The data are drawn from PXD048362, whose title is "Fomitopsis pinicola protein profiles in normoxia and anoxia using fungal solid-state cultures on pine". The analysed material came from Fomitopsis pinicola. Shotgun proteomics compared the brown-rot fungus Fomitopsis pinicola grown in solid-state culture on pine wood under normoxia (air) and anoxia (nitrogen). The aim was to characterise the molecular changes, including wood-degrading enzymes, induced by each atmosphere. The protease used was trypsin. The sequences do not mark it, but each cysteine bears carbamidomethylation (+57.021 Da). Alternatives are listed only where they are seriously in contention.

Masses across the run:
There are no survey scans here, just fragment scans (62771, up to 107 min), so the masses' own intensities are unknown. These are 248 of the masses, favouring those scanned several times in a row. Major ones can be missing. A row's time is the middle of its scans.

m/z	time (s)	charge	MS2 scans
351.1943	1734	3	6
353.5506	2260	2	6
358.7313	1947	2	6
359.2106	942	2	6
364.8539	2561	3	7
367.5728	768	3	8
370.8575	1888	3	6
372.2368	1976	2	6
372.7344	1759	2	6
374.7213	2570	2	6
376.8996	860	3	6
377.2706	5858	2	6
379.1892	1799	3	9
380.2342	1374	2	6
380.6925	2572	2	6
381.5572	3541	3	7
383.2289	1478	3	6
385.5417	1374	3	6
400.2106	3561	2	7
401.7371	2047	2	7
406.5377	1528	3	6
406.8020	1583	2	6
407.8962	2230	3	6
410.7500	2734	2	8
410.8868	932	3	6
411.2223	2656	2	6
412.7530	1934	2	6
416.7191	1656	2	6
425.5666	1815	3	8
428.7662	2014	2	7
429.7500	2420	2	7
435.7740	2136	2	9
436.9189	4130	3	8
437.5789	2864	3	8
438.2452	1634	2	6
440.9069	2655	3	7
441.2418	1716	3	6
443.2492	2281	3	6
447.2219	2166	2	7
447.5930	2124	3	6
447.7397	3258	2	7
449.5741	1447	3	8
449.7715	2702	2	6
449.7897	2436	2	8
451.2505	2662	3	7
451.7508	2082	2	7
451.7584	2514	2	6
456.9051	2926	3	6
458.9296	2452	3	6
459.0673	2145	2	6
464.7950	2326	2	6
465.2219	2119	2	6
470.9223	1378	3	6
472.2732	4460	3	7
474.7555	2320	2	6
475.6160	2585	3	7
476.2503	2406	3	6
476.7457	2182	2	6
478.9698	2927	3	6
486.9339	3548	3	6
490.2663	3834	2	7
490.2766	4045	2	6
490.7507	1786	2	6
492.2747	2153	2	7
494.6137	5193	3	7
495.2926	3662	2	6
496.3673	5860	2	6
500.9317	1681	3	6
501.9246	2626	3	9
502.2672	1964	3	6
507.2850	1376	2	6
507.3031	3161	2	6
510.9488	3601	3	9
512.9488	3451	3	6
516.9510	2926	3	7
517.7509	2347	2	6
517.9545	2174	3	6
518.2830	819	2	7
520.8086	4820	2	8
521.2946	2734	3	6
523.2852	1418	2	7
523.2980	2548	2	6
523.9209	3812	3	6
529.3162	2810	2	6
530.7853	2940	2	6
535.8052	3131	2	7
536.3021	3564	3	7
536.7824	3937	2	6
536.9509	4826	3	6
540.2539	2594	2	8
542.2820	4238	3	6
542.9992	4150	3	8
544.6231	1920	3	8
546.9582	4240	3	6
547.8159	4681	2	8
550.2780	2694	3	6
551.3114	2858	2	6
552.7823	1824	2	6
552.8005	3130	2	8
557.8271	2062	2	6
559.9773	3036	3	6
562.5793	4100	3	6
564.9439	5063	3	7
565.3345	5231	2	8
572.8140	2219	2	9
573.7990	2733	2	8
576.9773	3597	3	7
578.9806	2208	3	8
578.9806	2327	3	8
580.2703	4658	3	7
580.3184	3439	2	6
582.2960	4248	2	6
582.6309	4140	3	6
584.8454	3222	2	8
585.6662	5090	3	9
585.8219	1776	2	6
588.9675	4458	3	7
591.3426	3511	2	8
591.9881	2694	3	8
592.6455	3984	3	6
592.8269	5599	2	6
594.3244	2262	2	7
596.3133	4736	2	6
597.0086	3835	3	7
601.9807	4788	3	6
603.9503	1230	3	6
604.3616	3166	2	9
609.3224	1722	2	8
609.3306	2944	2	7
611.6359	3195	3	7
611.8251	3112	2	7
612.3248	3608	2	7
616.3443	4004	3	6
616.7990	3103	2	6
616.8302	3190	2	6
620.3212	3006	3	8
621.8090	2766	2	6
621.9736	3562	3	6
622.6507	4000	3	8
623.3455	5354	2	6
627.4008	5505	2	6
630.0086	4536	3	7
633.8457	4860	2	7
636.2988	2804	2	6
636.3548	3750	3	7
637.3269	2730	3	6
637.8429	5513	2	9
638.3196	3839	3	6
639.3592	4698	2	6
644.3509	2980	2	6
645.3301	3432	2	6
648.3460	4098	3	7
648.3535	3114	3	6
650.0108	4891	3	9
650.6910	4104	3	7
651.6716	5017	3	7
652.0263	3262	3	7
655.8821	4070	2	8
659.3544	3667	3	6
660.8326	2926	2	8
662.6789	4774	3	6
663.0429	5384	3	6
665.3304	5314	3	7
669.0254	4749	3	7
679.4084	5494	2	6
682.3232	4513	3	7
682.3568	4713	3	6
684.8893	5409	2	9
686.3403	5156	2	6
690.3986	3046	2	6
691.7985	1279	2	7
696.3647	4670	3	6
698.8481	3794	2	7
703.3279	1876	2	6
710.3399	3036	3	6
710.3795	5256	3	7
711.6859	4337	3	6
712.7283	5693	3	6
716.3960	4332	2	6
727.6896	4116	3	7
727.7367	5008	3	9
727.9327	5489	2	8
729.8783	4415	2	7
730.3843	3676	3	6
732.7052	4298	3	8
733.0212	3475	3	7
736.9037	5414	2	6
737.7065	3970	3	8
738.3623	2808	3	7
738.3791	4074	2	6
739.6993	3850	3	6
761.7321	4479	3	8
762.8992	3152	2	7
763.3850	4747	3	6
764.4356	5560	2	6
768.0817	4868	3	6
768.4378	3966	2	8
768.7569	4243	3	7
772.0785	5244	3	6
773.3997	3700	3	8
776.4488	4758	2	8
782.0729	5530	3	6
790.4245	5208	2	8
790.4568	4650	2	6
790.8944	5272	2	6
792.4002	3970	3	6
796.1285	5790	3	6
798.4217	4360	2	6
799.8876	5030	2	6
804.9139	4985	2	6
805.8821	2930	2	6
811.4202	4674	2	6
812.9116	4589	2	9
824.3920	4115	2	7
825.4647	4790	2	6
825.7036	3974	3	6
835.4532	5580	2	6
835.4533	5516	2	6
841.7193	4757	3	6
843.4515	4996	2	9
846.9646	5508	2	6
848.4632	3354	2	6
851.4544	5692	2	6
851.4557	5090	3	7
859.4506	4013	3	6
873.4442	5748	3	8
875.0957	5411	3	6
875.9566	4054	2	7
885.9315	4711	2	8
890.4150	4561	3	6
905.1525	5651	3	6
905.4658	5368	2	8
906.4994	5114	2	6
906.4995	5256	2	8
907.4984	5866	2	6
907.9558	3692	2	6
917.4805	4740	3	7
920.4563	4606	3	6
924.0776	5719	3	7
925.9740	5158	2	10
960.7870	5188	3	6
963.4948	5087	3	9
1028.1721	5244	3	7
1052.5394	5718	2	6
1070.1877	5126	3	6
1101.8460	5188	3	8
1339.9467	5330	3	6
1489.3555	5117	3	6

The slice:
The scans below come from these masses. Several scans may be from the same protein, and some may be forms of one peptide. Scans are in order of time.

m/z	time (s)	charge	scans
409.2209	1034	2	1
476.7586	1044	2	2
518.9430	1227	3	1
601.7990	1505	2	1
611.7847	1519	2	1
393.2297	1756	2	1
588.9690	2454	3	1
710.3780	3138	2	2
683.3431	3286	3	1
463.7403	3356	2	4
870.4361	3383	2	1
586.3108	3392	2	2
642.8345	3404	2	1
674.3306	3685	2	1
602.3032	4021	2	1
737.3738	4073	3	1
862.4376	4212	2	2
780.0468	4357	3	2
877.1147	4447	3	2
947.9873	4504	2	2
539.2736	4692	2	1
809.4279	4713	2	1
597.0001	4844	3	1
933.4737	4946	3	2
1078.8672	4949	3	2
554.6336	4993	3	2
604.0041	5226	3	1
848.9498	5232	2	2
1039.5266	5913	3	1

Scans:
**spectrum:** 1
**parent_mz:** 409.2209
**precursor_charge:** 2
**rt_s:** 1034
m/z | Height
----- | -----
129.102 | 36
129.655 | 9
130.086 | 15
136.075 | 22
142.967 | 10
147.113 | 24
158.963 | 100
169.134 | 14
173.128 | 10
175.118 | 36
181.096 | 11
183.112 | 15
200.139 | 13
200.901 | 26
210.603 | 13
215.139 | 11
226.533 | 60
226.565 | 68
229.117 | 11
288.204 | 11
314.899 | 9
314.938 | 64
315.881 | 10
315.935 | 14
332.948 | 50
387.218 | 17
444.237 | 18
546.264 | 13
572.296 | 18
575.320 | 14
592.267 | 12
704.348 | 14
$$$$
Fragment ions: none
Candidate sequences: not identified

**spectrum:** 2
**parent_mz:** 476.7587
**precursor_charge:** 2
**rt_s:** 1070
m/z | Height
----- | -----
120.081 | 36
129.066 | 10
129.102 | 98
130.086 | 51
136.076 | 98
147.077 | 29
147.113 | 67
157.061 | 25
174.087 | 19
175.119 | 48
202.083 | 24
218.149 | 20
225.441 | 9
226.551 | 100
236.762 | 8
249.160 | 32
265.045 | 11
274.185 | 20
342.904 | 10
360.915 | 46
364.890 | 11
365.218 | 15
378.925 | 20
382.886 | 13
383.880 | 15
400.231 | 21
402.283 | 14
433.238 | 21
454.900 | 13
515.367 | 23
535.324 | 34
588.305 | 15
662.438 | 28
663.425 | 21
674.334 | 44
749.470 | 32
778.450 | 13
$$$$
Fragment ions: y1+ +K (147.11); y2+ +A (218.15); y3+ +F (365.22); y5+ +GL (535.32); y6+ +K (663.43); y7+ +D (778.45); y8++ +S (433.24); b6+ (588.31); y1-H2O+ (129.10); y1-NH3+ (130.09); b2-H2O+ (157.06); a2+ (147.08); immonium F (120.08)
Candidate sequences:
* SSDKGLFAK | 0.99
Probable co-eluting peptide: NSSFIVKR [z=2] - y1+ (175.12); b2+ (202.08); y3+ (402.28); y4+ (515.37); y5+ (662.44); y6+ (749.47)

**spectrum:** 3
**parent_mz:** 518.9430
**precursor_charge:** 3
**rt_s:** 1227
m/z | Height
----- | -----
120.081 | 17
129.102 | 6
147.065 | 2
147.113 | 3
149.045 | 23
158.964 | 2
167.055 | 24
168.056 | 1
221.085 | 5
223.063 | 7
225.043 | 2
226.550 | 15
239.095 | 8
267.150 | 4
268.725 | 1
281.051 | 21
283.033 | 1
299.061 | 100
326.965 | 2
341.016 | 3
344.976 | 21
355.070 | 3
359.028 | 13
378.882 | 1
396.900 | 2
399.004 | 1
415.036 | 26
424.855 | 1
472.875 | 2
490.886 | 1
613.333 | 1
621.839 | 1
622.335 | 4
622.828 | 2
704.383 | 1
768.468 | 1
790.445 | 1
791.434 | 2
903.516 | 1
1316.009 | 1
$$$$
Fragment ions: y1+ +K (147.11); y4++ +EKE (267.15); y6+ +EK (790.45); y7+ +I (903.52); y11++ (704.38); y1-H2O+ (129.10); y10-H2O++ (621.84); y10-NH3++ (622.34); immonium F (120.08)
Candidate sequences:
* FFQTQIEKEKEK | 0.80
* something unlisted | 0.20

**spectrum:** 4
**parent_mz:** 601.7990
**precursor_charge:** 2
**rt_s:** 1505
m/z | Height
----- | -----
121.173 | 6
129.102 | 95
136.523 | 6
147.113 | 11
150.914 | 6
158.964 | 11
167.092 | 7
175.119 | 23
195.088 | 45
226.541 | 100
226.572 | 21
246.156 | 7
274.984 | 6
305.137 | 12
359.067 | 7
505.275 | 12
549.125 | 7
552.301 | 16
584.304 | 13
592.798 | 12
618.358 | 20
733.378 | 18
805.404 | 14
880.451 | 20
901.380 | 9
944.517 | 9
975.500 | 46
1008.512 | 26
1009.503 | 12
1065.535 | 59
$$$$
Fragment ions: y1+ +R (175.12); y2+ +A (246.16); y5+ +AST (505.28); y6+ +L (618.36); y7+ +D (733.38); y8+ +F (880.45); y9+ +Q (1008.51); y10+ +G (1065.54); b2+ +HG (195.09); b3-H2O+ (305.14); a2+ (167.09); parent-H2O++ (592.80)
Candidate sequences:
* HGQFDLASTAR | 0.99

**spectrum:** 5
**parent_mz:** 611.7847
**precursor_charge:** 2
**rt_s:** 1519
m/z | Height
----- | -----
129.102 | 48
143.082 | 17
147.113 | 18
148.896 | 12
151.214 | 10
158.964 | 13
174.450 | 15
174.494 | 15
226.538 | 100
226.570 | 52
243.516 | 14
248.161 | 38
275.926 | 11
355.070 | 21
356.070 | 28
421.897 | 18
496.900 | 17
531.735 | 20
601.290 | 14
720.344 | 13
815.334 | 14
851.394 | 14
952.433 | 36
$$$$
Fragment ions: y1+ +K (147.11); y2+ +T (248.16); y6+ (720.34); y8+ +TM (952.43); b2+ +AA (143.08); y1-H2O+ (129.10)
Candidate sequences:
* AAQTMDELDTK | 0.99

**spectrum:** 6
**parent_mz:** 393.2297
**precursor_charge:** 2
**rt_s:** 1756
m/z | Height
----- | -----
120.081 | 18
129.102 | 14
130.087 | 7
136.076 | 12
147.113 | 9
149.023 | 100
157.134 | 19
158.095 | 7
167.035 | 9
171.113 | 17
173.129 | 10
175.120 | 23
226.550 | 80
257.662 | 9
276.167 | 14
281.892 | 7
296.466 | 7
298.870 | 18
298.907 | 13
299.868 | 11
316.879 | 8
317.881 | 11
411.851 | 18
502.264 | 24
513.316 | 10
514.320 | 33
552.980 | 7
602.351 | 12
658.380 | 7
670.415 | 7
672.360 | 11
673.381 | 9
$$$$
Fragment ions: y1+ +R (175.12); y2+ +T (276.17); y4+ +PE (502.26); y6+ +GL (672.36); b2+ +IG (171.11); y1-NH3+ (158.10)
Candidate sequences:
* IGLPETR | 0.90
* LGLTPER | 0.05

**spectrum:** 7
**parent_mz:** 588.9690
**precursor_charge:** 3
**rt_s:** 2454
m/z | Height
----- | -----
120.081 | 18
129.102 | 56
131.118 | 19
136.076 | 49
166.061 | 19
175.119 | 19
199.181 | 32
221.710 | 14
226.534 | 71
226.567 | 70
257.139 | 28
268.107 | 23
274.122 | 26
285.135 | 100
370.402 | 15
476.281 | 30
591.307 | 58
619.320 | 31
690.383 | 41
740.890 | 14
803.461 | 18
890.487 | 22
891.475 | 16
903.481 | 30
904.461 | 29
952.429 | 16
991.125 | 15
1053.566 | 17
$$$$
Fragment ions: y1+ +R (175.12); y4+ +TSL (476.28); y5+ +D (591.31); y6+ +V (690.38); y7+ +L (803.46); y8+ +S (890.49); y9+ +Y (1053.57); y13++ (740.89); b2+ +FH (285.14); a2+ (257.14); immonium F (120.08); immonium Y (136.08)
Candidate sequences:
* FHPSKDYSLVDTSLR | 0.99

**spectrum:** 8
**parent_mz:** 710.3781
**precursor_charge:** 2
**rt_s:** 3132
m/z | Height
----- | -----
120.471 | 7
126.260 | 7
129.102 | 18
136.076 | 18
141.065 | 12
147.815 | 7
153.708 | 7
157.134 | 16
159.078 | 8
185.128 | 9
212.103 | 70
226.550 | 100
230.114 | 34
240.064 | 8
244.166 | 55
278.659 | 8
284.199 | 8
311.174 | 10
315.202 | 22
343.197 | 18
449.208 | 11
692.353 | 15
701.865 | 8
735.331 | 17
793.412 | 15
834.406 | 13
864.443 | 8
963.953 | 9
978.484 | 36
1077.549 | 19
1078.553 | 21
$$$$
Fragment ions: y2+ +PK (244.17); y6+ (692.35); y7+ +T (793.41); y8+ +A (864.44); y9+ +N (978.48); y10+ +V (1077.55); b2+ +AS (159.08); b3+ +A (230.11); b4+ +I (343.20); y1-H2O+ (129.10); b2-H2O+ (141.07); b3-H2O+ (212.10); a4+ (315.20); parent-NH3++ (701.87); internal AI-CO (157.13); internal AI (185.13); immonium Y (136.08); y10+ isotope (1078.55)
Candidate sequences:
* ASAIVNATYGLDPK | 0.99

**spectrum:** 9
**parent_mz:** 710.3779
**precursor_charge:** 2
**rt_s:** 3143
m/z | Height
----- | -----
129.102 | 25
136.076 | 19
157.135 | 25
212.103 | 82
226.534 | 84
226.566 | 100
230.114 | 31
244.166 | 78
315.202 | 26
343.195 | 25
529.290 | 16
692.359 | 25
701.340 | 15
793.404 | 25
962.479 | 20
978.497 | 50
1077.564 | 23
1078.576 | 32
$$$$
The same precursor as scan 8 and at about the same time. Recurring here: scan 8's b3+, b4+, y2+, y6+, y7+, y9+ and y10+.
Fragment ions: y2+ +PK (244.17); y5+ +GLD (529.29); y6+ +Y (692.36); y7+ +T (793.40); y9+ +NA (978.50); y10+ +V (1077.56); b3+ +ASA (230.11); b4+ +I (343.20); y1-H2O+ (129.10); b3-H2O+ (212.10); a4+ (315.20); immonium Y (136.08)
Candidate sequences:
* ASAIVNATYGLDPK | 0.99

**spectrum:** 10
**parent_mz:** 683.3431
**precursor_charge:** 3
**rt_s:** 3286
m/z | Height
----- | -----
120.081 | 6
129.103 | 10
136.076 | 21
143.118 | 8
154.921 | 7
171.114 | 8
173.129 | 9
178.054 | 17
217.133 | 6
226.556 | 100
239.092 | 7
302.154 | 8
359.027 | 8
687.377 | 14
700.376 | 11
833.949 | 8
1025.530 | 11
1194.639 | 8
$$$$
Fragment ions: y6+ (700.38); y9+ +PID (1025.53); b2+ +VA (171.11); a2+ (143.12); immonium Y (136.08)
Candidate sequences:
* VAESMGATLYPIDPNADKR | 0.60
* something unlisted | 0.40

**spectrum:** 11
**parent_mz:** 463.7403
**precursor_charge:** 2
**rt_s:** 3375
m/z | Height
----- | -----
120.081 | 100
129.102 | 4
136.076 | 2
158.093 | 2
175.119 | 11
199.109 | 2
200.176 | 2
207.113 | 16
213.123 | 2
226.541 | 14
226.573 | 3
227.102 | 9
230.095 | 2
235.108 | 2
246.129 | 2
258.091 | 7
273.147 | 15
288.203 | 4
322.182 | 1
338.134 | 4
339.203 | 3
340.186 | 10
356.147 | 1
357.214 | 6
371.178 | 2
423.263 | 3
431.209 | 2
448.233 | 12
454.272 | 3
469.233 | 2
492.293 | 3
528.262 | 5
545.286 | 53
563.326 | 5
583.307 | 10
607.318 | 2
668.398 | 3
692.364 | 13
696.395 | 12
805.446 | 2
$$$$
Fragment ions: y1+ +R (175.12); y2+ +F (322.18); y4+ +GL (492.29); y5+ +A (563.33); y6+ +E (692.36); b2+ +SF (235.11); y1-NH3+ (158.09); a2+ (207.11); immonium F (120.08)
Candidate sequences:
* SFEAGLFR | 0.99
Probable co-eluting peptide: KVEPELFPCLR [z=3] - y2+ (288.20); b3+ (357.21); y3+ (448.23); y4+ (545.29); b5+ (583.31); b6+ (696.40)

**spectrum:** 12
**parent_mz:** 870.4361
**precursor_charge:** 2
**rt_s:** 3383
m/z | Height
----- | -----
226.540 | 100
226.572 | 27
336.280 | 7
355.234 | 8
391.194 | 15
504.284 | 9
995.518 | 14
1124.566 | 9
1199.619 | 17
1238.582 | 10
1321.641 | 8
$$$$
Fragment ions: y3+ +SER (391.19); y4+ +L (504.28); y8+ (995.52); y9+ +E (1124.57); y10+ +N (1238.58); b3+ +LIQ (355.23); y11-CH4SO+ (1321.64)
Candidate sequences:
* LIQM[Oxidation]NESYQLLSER | 0.90

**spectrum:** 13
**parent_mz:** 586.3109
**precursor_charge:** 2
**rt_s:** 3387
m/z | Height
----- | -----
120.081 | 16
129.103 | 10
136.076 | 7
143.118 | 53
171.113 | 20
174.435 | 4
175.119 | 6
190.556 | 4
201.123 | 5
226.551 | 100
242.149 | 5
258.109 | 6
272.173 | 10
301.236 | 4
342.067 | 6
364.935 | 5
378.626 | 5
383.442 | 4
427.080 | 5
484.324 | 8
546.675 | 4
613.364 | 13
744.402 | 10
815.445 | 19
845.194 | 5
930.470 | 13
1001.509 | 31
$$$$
Fragment ions: y1+ +R (175.12); y2+ +P (272.17); y4+ +VI (484.32); y5+ +E (613.36); y6+ +M (744.40); y7+ +A (815.45); y8+ +D (930.47); y9+ +A (1001.51); b2+ +AV (171.11); b3+ +A (242.15); a2+ (143.12); internal ADA (258.11)
Candidate sequences:
* AVADAMEVIPR | 0.99

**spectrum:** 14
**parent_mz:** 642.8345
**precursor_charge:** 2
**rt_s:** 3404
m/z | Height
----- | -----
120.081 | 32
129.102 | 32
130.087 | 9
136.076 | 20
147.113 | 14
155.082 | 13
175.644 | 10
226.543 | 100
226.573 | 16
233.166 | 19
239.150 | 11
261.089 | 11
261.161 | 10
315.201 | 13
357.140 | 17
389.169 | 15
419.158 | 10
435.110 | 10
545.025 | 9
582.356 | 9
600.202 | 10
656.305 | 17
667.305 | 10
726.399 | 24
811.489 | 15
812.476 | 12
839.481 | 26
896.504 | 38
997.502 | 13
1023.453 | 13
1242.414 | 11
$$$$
Fragment ions: y4+ (389.17); b6+ (726.40); b7+ +L (839.48); b8+ +G (896.50); b2-NH3+ (239.15); a7+ (811.49); internal GPSD (357.14)
Candidate sequences:
* VRPELMLGPSDA | 0.90

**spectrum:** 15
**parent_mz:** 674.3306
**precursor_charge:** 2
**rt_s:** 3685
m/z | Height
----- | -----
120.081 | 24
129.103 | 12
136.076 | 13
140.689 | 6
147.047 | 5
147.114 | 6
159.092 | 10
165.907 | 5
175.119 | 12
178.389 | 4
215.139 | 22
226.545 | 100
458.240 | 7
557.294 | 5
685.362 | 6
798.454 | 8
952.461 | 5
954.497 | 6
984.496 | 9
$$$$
Fragment ions: y1+ +R (175.12); y4+ +PAD (458.24); y5+ +V (557.29); y6+ +Q (685.36); y7+ +L (798.45); y9+ +GE (984.50); immonium F (120.08)
Candidate sequences:
* DTFGELQVPADR | 0.99

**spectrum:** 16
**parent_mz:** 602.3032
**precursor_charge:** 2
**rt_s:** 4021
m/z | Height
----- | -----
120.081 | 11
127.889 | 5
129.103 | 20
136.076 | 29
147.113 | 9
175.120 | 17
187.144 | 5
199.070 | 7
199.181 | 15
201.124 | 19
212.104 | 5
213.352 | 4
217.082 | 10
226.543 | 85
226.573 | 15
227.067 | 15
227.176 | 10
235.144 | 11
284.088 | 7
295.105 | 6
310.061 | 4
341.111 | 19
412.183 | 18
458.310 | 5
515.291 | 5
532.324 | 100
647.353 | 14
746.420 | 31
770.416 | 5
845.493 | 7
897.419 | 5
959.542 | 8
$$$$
Fragment ions: y1+ +R (175.12); y4+ +PFL (532.32); y5+ +D (647.35); y6+ +V (746.42); y7+ +V (845.49); y9+ +GG (959.54); b2-H2O+ (227.07); b3-H2O+ (284.09); b4-H2O+ (341.11); a2+ (217.08); immonium F (120.08)
Candidate sequences:
* EDGGVVDPFLR | 0.99

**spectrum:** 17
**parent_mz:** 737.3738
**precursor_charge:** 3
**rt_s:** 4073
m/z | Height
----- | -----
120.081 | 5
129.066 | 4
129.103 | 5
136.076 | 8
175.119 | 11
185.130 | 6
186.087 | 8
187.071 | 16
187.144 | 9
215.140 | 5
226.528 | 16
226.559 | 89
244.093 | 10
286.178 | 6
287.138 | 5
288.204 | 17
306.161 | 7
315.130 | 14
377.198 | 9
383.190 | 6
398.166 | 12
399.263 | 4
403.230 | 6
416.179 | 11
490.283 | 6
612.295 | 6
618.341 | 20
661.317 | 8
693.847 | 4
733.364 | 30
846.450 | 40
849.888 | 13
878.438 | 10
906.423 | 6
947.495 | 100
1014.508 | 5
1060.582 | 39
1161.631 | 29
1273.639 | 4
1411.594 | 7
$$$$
Fragment ions: y1+ +R (175.12); y2+ +L (288.20); y3+ +D (403.23); y10++ (612.30); y14++ (849.89); y15++ +I (906.42); b2+ +LA (185.13); b3+ +T (286.18); b4+ +L (399.26); immonium Y (136.08)
Candidate sequences:
* LATLISQYPGDDVYRDDLR | 0.90

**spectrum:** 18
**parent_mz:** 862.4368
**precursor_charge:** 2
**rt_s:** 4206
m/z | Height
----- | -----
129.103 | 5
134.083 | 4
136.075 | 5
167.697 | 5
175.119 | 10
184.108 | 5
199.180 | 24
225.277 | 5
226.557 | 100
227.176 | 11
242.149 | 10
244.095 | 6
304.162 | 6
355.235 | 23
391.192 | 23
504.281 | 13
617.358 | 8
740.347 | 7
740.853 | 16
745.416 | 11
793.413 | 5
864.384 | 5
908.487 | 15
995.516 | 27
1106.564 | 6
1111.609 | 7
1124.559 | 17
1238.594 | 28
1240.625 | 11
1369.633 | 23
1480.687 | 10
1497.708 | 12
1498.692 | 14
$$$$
Against scan 12, this peptide measures about 16.00 Da lighter. Recurring here: scan 12's b3+, y3+, y4+, y8+, y9+ and y10+.
Fragment ions: y1+ +R (175.12); y2+ +E (304.16); y3+ +S (391.19); y4+ +L (504.28); y5+ +L (617.36); y6+ +Q (745.42); y7+ +Y (908.49); y8+ +S (995.52); y9+ +E (1124.56); y10+ +N (1238.59); y11+ +M (1369.63); y12+ +Q (1497.71); b2+ +LI (227.18); b3+ +Q (355.24); y9-H2O+ (1106.56); y12-NH3+ (1480.69); y12-H2O++ (740.35); y12-NH3++ (740.85); a2+ (199.18); internal IQ (242.15); internal NE (244.10); immonium Y (136.08)
Candidate sequences:
* LIQMNESYQLLSER | 0.99

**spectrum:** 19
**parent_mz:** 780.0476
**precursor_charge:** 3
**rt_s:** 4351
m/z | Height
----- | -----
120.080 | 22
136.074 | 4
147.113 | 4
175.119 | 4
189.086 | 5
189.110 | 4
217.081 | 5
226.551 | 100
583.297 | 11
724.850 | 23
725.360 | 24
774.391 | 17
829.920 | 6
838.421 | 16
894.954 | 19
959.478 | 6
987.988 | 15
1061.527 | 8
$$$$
Fragment ions: y1+ +R (175.12); y9++ (583.30); y12++ +PAD (724.85); y13++ +V (774.39); y14++ +Q (838.42); y15++ +L (894.95); y16++ +E (959.48); y17++ +G (987.99); y18++ +F (1061.53); b2+ +DT (217.08); y14-NH3++ (829.92); a2+ (189.09); immonium F (120.08); immonium Y (136.07)
Candidate sequences:
* DTFGELQVPADRYWGAQTQR | 0.90

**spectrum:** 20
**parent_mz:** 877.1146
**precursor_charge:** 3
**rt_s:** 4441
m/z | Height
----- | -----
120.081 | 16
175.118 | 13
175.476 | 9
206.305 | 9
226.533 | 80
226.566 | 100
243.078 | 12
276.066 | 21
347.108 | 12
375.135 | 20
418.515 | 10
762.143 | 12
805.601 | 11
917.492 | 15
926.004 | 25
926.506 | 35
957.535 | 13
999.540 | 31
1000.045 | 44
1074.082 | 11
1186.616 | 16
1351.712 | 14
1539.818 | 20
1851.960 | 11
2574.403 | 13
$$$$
Fragment ions: y1+ +R (175.12); y9+ (957.54); y13+ (1351.71); y15+ +TS (1539.82); y18++ +PTI (926.00); y19++ +F (999.54); b3+ +VCD (375.14); y18-NH3++ (917.49); immonium F (120.08); y18++ isotope (926.51); y19++ isotope (1000.05)
Candidate sequences:
* VCDASVFPTITSGHTVSPTIALAER | 0.90

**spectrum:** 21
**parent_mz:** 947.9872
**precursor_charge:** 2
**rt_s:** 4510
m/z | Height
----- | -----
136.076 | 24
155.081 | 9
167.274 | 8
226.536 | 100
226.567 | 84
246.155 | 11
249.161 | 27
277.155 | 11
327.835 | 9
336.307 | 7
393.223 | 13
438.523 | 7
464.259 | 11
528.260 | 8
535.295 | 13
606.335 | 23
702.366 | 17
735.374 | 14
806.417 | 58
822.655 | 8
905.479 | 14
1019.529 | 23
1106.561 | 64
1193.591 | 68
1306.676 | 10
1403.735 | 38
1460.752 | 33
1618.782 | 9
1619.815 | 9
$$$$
Fragment ions: y2+ +AR (246.16); y3+ +F (393.22); y4+ +A (464.26); y5+ +A (535.30); y6+ +A (606.34); y7+ +E (735.37); y8+ +A (806.42); y9+ +V (905.48); y10+ +N (1019.53); y11+ +S (1106.56); y12+ +S (1193.59); y13+ +L (1306.68); y14+ +P (1403.74); y14++ (702.37); y15+ +G (1460.75); b2+ +LY (277.16); a2+ (249.16); internal GP (155.08); immonium Y (136.08)
Candidate sequences:
* LYGTGPLSSNVAEAAAFAR | 0.99

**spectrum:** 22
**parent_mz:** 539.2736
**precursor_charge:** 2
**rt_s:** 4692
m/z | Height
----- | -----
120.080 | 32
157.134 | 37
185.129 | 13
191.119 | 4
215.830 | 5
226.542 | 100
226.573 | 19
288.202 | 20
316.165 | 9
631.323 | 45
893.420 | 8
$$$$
Fragment ions: y2+ +LR (288.20); y5+ +PMD (631.32); y5++ (316.17); y7+ +FD (893.42); b2+ +AL (185.13); a2+ (157.13); immonium F (120.08)
Candidate sequences:
* ALFDPMDLR | 0.90

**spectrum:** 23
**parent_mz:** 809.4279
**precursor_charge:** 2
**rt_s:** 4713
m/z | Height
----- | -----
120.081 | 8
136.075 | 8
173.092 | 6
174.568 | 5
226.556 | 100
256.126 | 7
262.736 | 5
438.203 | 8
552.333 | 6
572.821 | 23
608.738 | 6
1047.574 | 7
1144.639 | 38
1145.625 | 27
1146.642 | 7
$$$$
Fragment ions: y9+ (1047.57); y10+ +P (1144.64); y10++ (572.82); b2+ +AT (173.09); b3-H2O+ (256.13); immonium Y (136.08)
Candidate sequences:
* ATTAEPPDALYSLIR | 0.60
* something unlisted | 0.40

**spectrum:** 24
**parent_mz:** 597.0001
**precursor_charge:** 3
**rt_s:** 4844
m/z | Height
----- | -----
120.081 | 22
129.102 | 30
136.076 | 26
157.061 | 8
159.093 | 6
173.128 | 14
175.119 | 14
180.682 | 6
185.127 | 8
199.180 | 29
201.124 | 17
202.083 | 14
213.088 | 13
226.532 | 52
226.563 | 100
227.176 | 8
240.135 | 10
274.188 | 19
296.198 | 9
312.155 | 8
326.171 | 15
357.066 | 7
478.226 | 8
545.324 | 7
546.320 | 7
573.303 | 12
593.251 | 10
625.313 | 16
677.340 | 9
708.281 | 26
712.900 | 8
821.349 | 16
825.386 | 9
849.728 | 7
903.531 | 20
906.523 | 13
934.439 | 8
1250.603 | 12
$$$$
Fragment ions: y1+ +R (175.12); y2+ +V (274.19); y5+ +PSD (573.30); y7+ +HD (825.39); y11++ (625.31); b2+ +LI (227.18); b3-H2O+ (296.20); a2+ (199.18)
Candidate sequences:
* LISILPDVLHDPSDVR | 0.90

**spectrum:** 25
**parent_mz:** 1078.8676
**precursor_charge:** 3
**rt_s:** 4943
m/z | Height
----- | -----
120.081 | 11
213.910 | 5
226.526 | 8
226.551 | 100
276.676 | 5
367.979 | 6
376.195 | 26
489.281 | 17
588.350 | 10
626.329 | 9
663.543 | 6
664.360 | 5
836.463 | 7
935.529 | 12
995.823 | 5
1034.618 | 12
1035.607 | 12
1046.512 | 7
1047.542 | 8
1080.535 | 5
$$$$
Fragment ions: y3+ +SNR (376.20); y4+ +I (489.28); y5+ +V (588.35); y9+ (1046.51); b5+ (626.33); b7+ +PL (836.46); b8+ +V (935.53); b9+ +V (1034.62); immonium F (120.08)
Candidate sequences:
* LLDHFPLVVFQTGSGTQSNM[Oxidation]NTNEVISNR | 0.90

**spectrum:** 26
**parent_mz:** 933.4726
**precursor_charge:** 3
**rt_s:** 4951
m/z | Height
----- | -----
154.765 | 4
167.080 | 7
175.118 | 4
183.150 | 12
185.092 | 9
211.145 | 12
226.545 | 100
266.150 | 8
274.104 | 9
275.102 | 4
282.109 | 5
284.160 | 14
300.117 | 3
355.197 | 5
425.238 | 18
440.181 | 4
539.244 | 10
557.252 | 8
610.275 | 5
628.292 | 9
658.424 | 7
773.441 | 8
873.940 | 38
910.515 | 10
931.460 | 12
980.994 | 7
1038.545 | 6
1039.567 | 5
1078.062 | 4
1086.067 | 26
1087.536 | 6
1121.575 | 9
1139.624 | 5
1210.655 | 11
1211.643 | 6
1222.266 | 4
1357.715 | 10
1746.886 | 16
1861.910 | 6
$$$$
Fragment ions: y1+ +R (175.12); y6+ (658.42); y7+ +D (773.44); y8+ +H (910.52); y10+ +TQ (1139.62); y11+ +A (1210.66); y12+ +F (1357.72); y15+ +PEY (1746.89); y15++ (873.94); y16+ +D (1861.91); y16++ (931.46); y17++ +V (980.99); y19++ +PI (1086.07); y20++ +A (1121.58); b3+ +SAD (274.10); b6+ +PSV (557.25); b7+ +A (628.29); b5-H2O+ (440.18); b6-H2O+ (539.24); b7-H2O+ (610.28); internal PS-H2O (167.08); internal PI-CO (183.15); internal PS (185.09); internal PI (211.15); internal PSV-H2O (266.15); internal DPS-H2O (282.11); internal PSV (284.16); internal DPS (300.12); internal PSVA (355.20); internal PIVD (425.24)
Candidate sequences:
* SADPSVAPIVDPEYFATQHDATVLVR | 0.99

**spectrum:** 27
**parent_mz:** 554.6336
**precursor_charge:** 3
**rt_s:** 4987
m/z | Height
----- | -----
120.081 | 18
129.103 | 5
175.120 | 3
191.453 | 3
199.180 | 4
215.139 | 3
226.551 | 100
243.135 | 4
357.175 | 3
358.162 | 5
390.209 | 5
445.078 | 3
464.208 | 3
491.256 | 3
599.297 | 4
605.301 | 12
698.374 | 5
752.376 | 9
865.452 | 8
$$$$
Fragment ions: y1+ +R (175.12); y4+ +GAS (390.21); y5+ +T (491.26); y6+ +N (605.30); y7+ +F (752.38); y8+ +L (865.45); b2+ +LE (243.14); b3+ +D (358.16); b5+ +LQ (599.30); b6+ +V (698.37); a2+ (215.14); internal DLQ (357.18); immonium F (120.08)
Candidate sequences:
* LEDLQVVLFNTGASR | 0.99

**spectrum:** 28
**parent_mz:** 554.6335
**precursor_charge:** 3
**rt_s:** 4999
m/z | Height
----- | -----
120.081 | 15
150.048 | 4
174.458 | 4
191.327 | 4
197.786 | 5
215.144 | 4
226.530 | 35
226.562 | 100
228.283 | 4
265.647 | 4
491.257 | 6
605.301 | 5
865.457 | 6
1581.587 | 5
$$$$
Same precursor as scan 27 and at about the same time. Shared peaks include scan 27's y5+, y6+ and y8+.
Fragment ions: y5+ (491.26); y6+ +N (605.30); y8+ +LF (865.46); immonium F (120.08)
Candidate sequences:
* LEDLQVVLFNTGASR | 0.60
* something unlisted | 0.40

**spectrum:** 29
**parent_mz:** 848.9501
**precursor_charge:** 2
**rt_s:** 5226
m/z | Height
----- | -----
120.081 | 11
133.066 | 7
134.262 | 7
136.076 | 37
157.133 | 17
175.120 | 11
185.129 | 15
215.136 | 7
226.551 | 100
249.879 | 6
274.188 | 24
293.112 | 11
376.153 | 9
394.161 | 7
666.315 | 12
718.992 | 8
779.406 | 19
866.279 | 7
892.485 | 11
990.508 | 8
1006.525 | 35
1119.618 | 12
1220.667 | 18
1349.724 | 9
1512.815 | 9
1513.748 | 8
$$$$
Fragment ions: y1+ +R (175.12); y2+ +V (274.19); y5+ +NYD (666.32); y6+ +L (779.41); y7+ +L (892.49); y8+ +N (1006.53); y9+ +L (1119.62); y10+ +T (1220.67); y11+ +E (1349.72); b2+ +AI (185.13); a2+ (157.13); internal YE (293.11); internal YET-H2O (376.15); internal YET (394.16); immonium Y (136.08)
Candidate sequences:
* AIYETLNLLNYDVR | 0.99

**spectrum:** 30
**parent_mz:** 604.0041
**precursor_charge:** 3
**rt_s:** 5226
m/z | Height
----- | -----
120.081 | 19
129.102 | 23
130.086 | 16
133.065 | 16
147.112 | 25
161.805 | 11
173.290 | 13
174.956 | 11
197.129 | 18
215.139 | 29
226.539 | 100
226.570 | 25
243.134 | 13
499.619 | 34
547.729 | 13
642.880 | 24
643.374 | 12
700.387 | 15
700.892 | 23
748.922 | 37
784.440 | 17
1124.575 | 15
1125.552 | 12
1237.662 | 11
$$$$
Fragment ions: y1+ +K (147.11); y11++ (642.88); y12++ +D (700.39); y13++ +P (748.92); y13+++ (499.62); y14++ +A (784.44); b2+ +EL (243.13); y1-H2O+ (129.10); y1-NH3+ (130.09); a2+ (215.14); y12++ isotope (700.89)
Candidate sequences:
* ELAPDAVIRDDLELLK | 0.90

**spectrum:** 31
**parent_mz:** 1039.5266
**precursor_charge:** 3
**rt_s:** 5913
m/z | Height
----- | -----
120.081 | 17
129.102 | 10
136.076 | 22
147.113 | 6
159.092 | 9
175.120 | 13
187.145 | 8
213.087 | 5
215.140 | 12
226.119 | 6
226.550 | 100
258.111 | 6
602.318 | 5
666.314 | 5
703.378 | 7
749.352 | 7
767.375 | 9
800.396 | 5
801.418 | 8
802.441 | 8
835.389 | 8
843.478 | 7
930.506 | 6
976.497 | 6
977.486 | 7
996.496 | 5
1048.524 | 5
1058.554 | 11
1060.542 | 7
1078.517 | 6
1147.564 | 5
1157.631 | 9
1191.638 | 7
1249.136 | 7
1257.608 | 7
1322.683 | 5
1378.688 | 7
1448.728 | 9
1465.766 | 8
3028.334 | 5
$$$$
Fragment ions: y1+ +R (175.12); y5+ (602.32); y6+ +T (703.38); y7+ +V (802.44); y8+ +Q (930.51); y9+ +Q (1058.55); y10+ +V (1157.63); b6+ (666.31); b7+ +T (767.38); b9+ +PL (977.49); b11+ +TL (1191.64); b7-H2O+ (749.35); b10-H2O+ (1060.54); b23-H2O++ (1249.14); immonium F (120.08); immonium Y (136.08)
Candidate sequences:
* THLQDATPLTLGQEFSGYVQQVTNAIER | 0.90

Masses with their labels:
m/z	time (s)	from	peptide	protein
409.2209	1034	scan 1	not assigned	-
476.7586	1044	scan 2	SSDKGLFAK	Glucose-methanol-choline oxidoreductase N-terminal domain-containing protein (S8ER84)
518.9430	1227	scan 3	FFQTQIEKEKEK (uncertain)	V-type proton ATPase subunit a (S8E5Y5), if the peptide is right
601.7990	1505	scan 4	HGQFDLASTAR	Glucose-methanol-choline oxidoreductase N-terminal domain-containing protein (S8ER84)
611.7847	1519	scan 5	AAQTMDELDTK	V-type proton ATPase subunit a (S8E5Y5)
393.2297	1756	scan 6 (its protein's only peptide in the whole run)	IGLPETR	ClpP/crotonase (A0A165R213) (rests on one peptide)
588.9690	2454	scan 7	FHPSKDYSLVDTSLR	Glucose-methanol-choline oxidoreductase N-terminal domain-containing protein (S8ER84)
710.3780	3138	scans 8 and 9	ASAIVNATYGLDPK	fumarate hydratase (S8EGJ3)
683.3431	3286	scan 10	VAESMGATLYPIDPNADKR (uncertain)	V-type proton ATPase subunit a (S8E5Y5), if the peptide is right
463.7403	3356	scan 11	SFEAGLFR	Nuclear pore complex protein NUP96 C-terminal domain-containing protein (S8EC92)
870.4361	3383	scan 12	LIQM[Oxidation]NESYQLLSER	V-type proton ATPase subunit a (S8E5Y5)
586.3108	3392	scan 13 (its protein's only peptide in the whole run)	AVADAMEVIPR	T-complex protein 1 subunit gamma (A0A165THD1) (rests on one peptide)
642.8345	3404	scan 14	VRPELMLGPSDA	fumarate hydratase (S8EGJ3)
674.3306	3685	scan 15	DTFGELQVPADR	fumarate hydratase (S8EGJ3)
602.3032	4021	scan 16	EDGGVVDPFLR	Glucose-methanol-choline oxidoreductase N-terminal domain-containing protein (S8ER84)
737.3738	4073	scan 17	LATLISQYPGDDVYRDDLR	Nuclear pore complex protein NUP96 C-terminal domain-containing protein (S8EC92)
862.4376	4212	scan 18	LIQMNESYQLLSER	V-type proton ATPase subunit a (S8E5Y5)
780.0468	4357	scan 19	DTFGELQVPADRYWGAQTQR	fumarate hydratase (S8EGJ3)
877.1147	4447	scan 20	VCDASVFPTITSGHTVSPTIALAER	Glucose-methanol-choline oxidoreductase N-terminal domain-containing protein (S8ER84)
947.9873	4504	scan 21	LYGTGPLSSNVAEAAAFAR	Glucose-methanol-choline oxidoreductase N-terminal domain-containing protein (S8ER84)
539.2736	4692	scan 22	ALFDPMDLR	Nuclear pore complex protein NUP96 C-terminal domain-containing protein (S8EC92)
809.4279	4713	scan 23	ATTAEPPDALYSLIR (uncertain)	Nuclear pore complex protein NUP96 C-terminal domain-containing protein (S8EC92), if the peptide is right
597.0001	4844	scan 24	LISILPDVLHDPSDVR	Nuclear pore complex protein NUP96 C-terminal domain-containing protein (S8EC92)
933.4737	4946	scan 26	SADPSVAPIVDPEYFATQHDATVLVR	Glucose-methanol-choline oxidoreductase N-terminal domain-containing protein (S8ER84)
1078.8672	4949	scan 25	LLDHFPLVVFQTGSGTQSNM[Oxidation]NTNEVISNR	fumarate hydratase (S8EGJ3)
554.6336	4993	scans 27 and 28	LEDLQVVLFNTGASR	V-type proton ATPase subunit a (S8E5Y5)
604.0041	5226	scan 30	ELAPDAVIRDDLELLK	Nuclear pore complex protein NUP96 C-terminal domain-containing protein (S8EC92)
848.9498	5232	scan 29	AIYETLNLLNYDVR	V-type proton ATPase subunit a (S8E5Y5)
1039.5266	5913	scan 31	THLQDATPLTLGQEFSGYVQQVTNAIER	fumarate hydratase (S8EGJ3)

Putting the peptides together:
- Scans 2, 4, 7, 16, 20, 21 and 26: 7 peptides of Glucose-methanol-choline oxidoreductase N-terminal domain-containing protein (FOMPIDRAFT_158549, S8ER84, Fomitopsis schrenkii). These scans cover residues 91-105, 295-305, 315-342, 407-432, 498-508 and 517-541 of its 552 residues.
- Scans 5, 12, 18, 27 and 29: 4 peptides of V-type proton ATPase subunit a (FOMPIDRAFT_161737, S8E5Y5, Fomitopsis schrenkii). These scans cover residues 101-111, 119-132, 286-300 and 323-336 of its 836 residues. Scans 3, 10 and 28 may belong here too.
- Scans 8, 9, 14, 15, 19, 25 and 31: 6 peptides of fumarate hydratase (FOMPIDRAFT_1021913, S8EGJ3, Fomitopsis schrenkii). These scans cover residues 11-30, 58-71, 88-116, 190-217 and 457-468 of its 468 residues.
- Scans 11, 17, 22, 24 and 30: 5 peptides of Nuclear pore complex protein NUP96 C-terminal domain-containing protein (FOMPIDRAFT_1118865, S8EC92, Fomitopsis schrenkii). These scans cover residues 308-315, 319-327, 401-419, 727-742 and 806-821 of its 879 residues. Scan 23 may belong here too.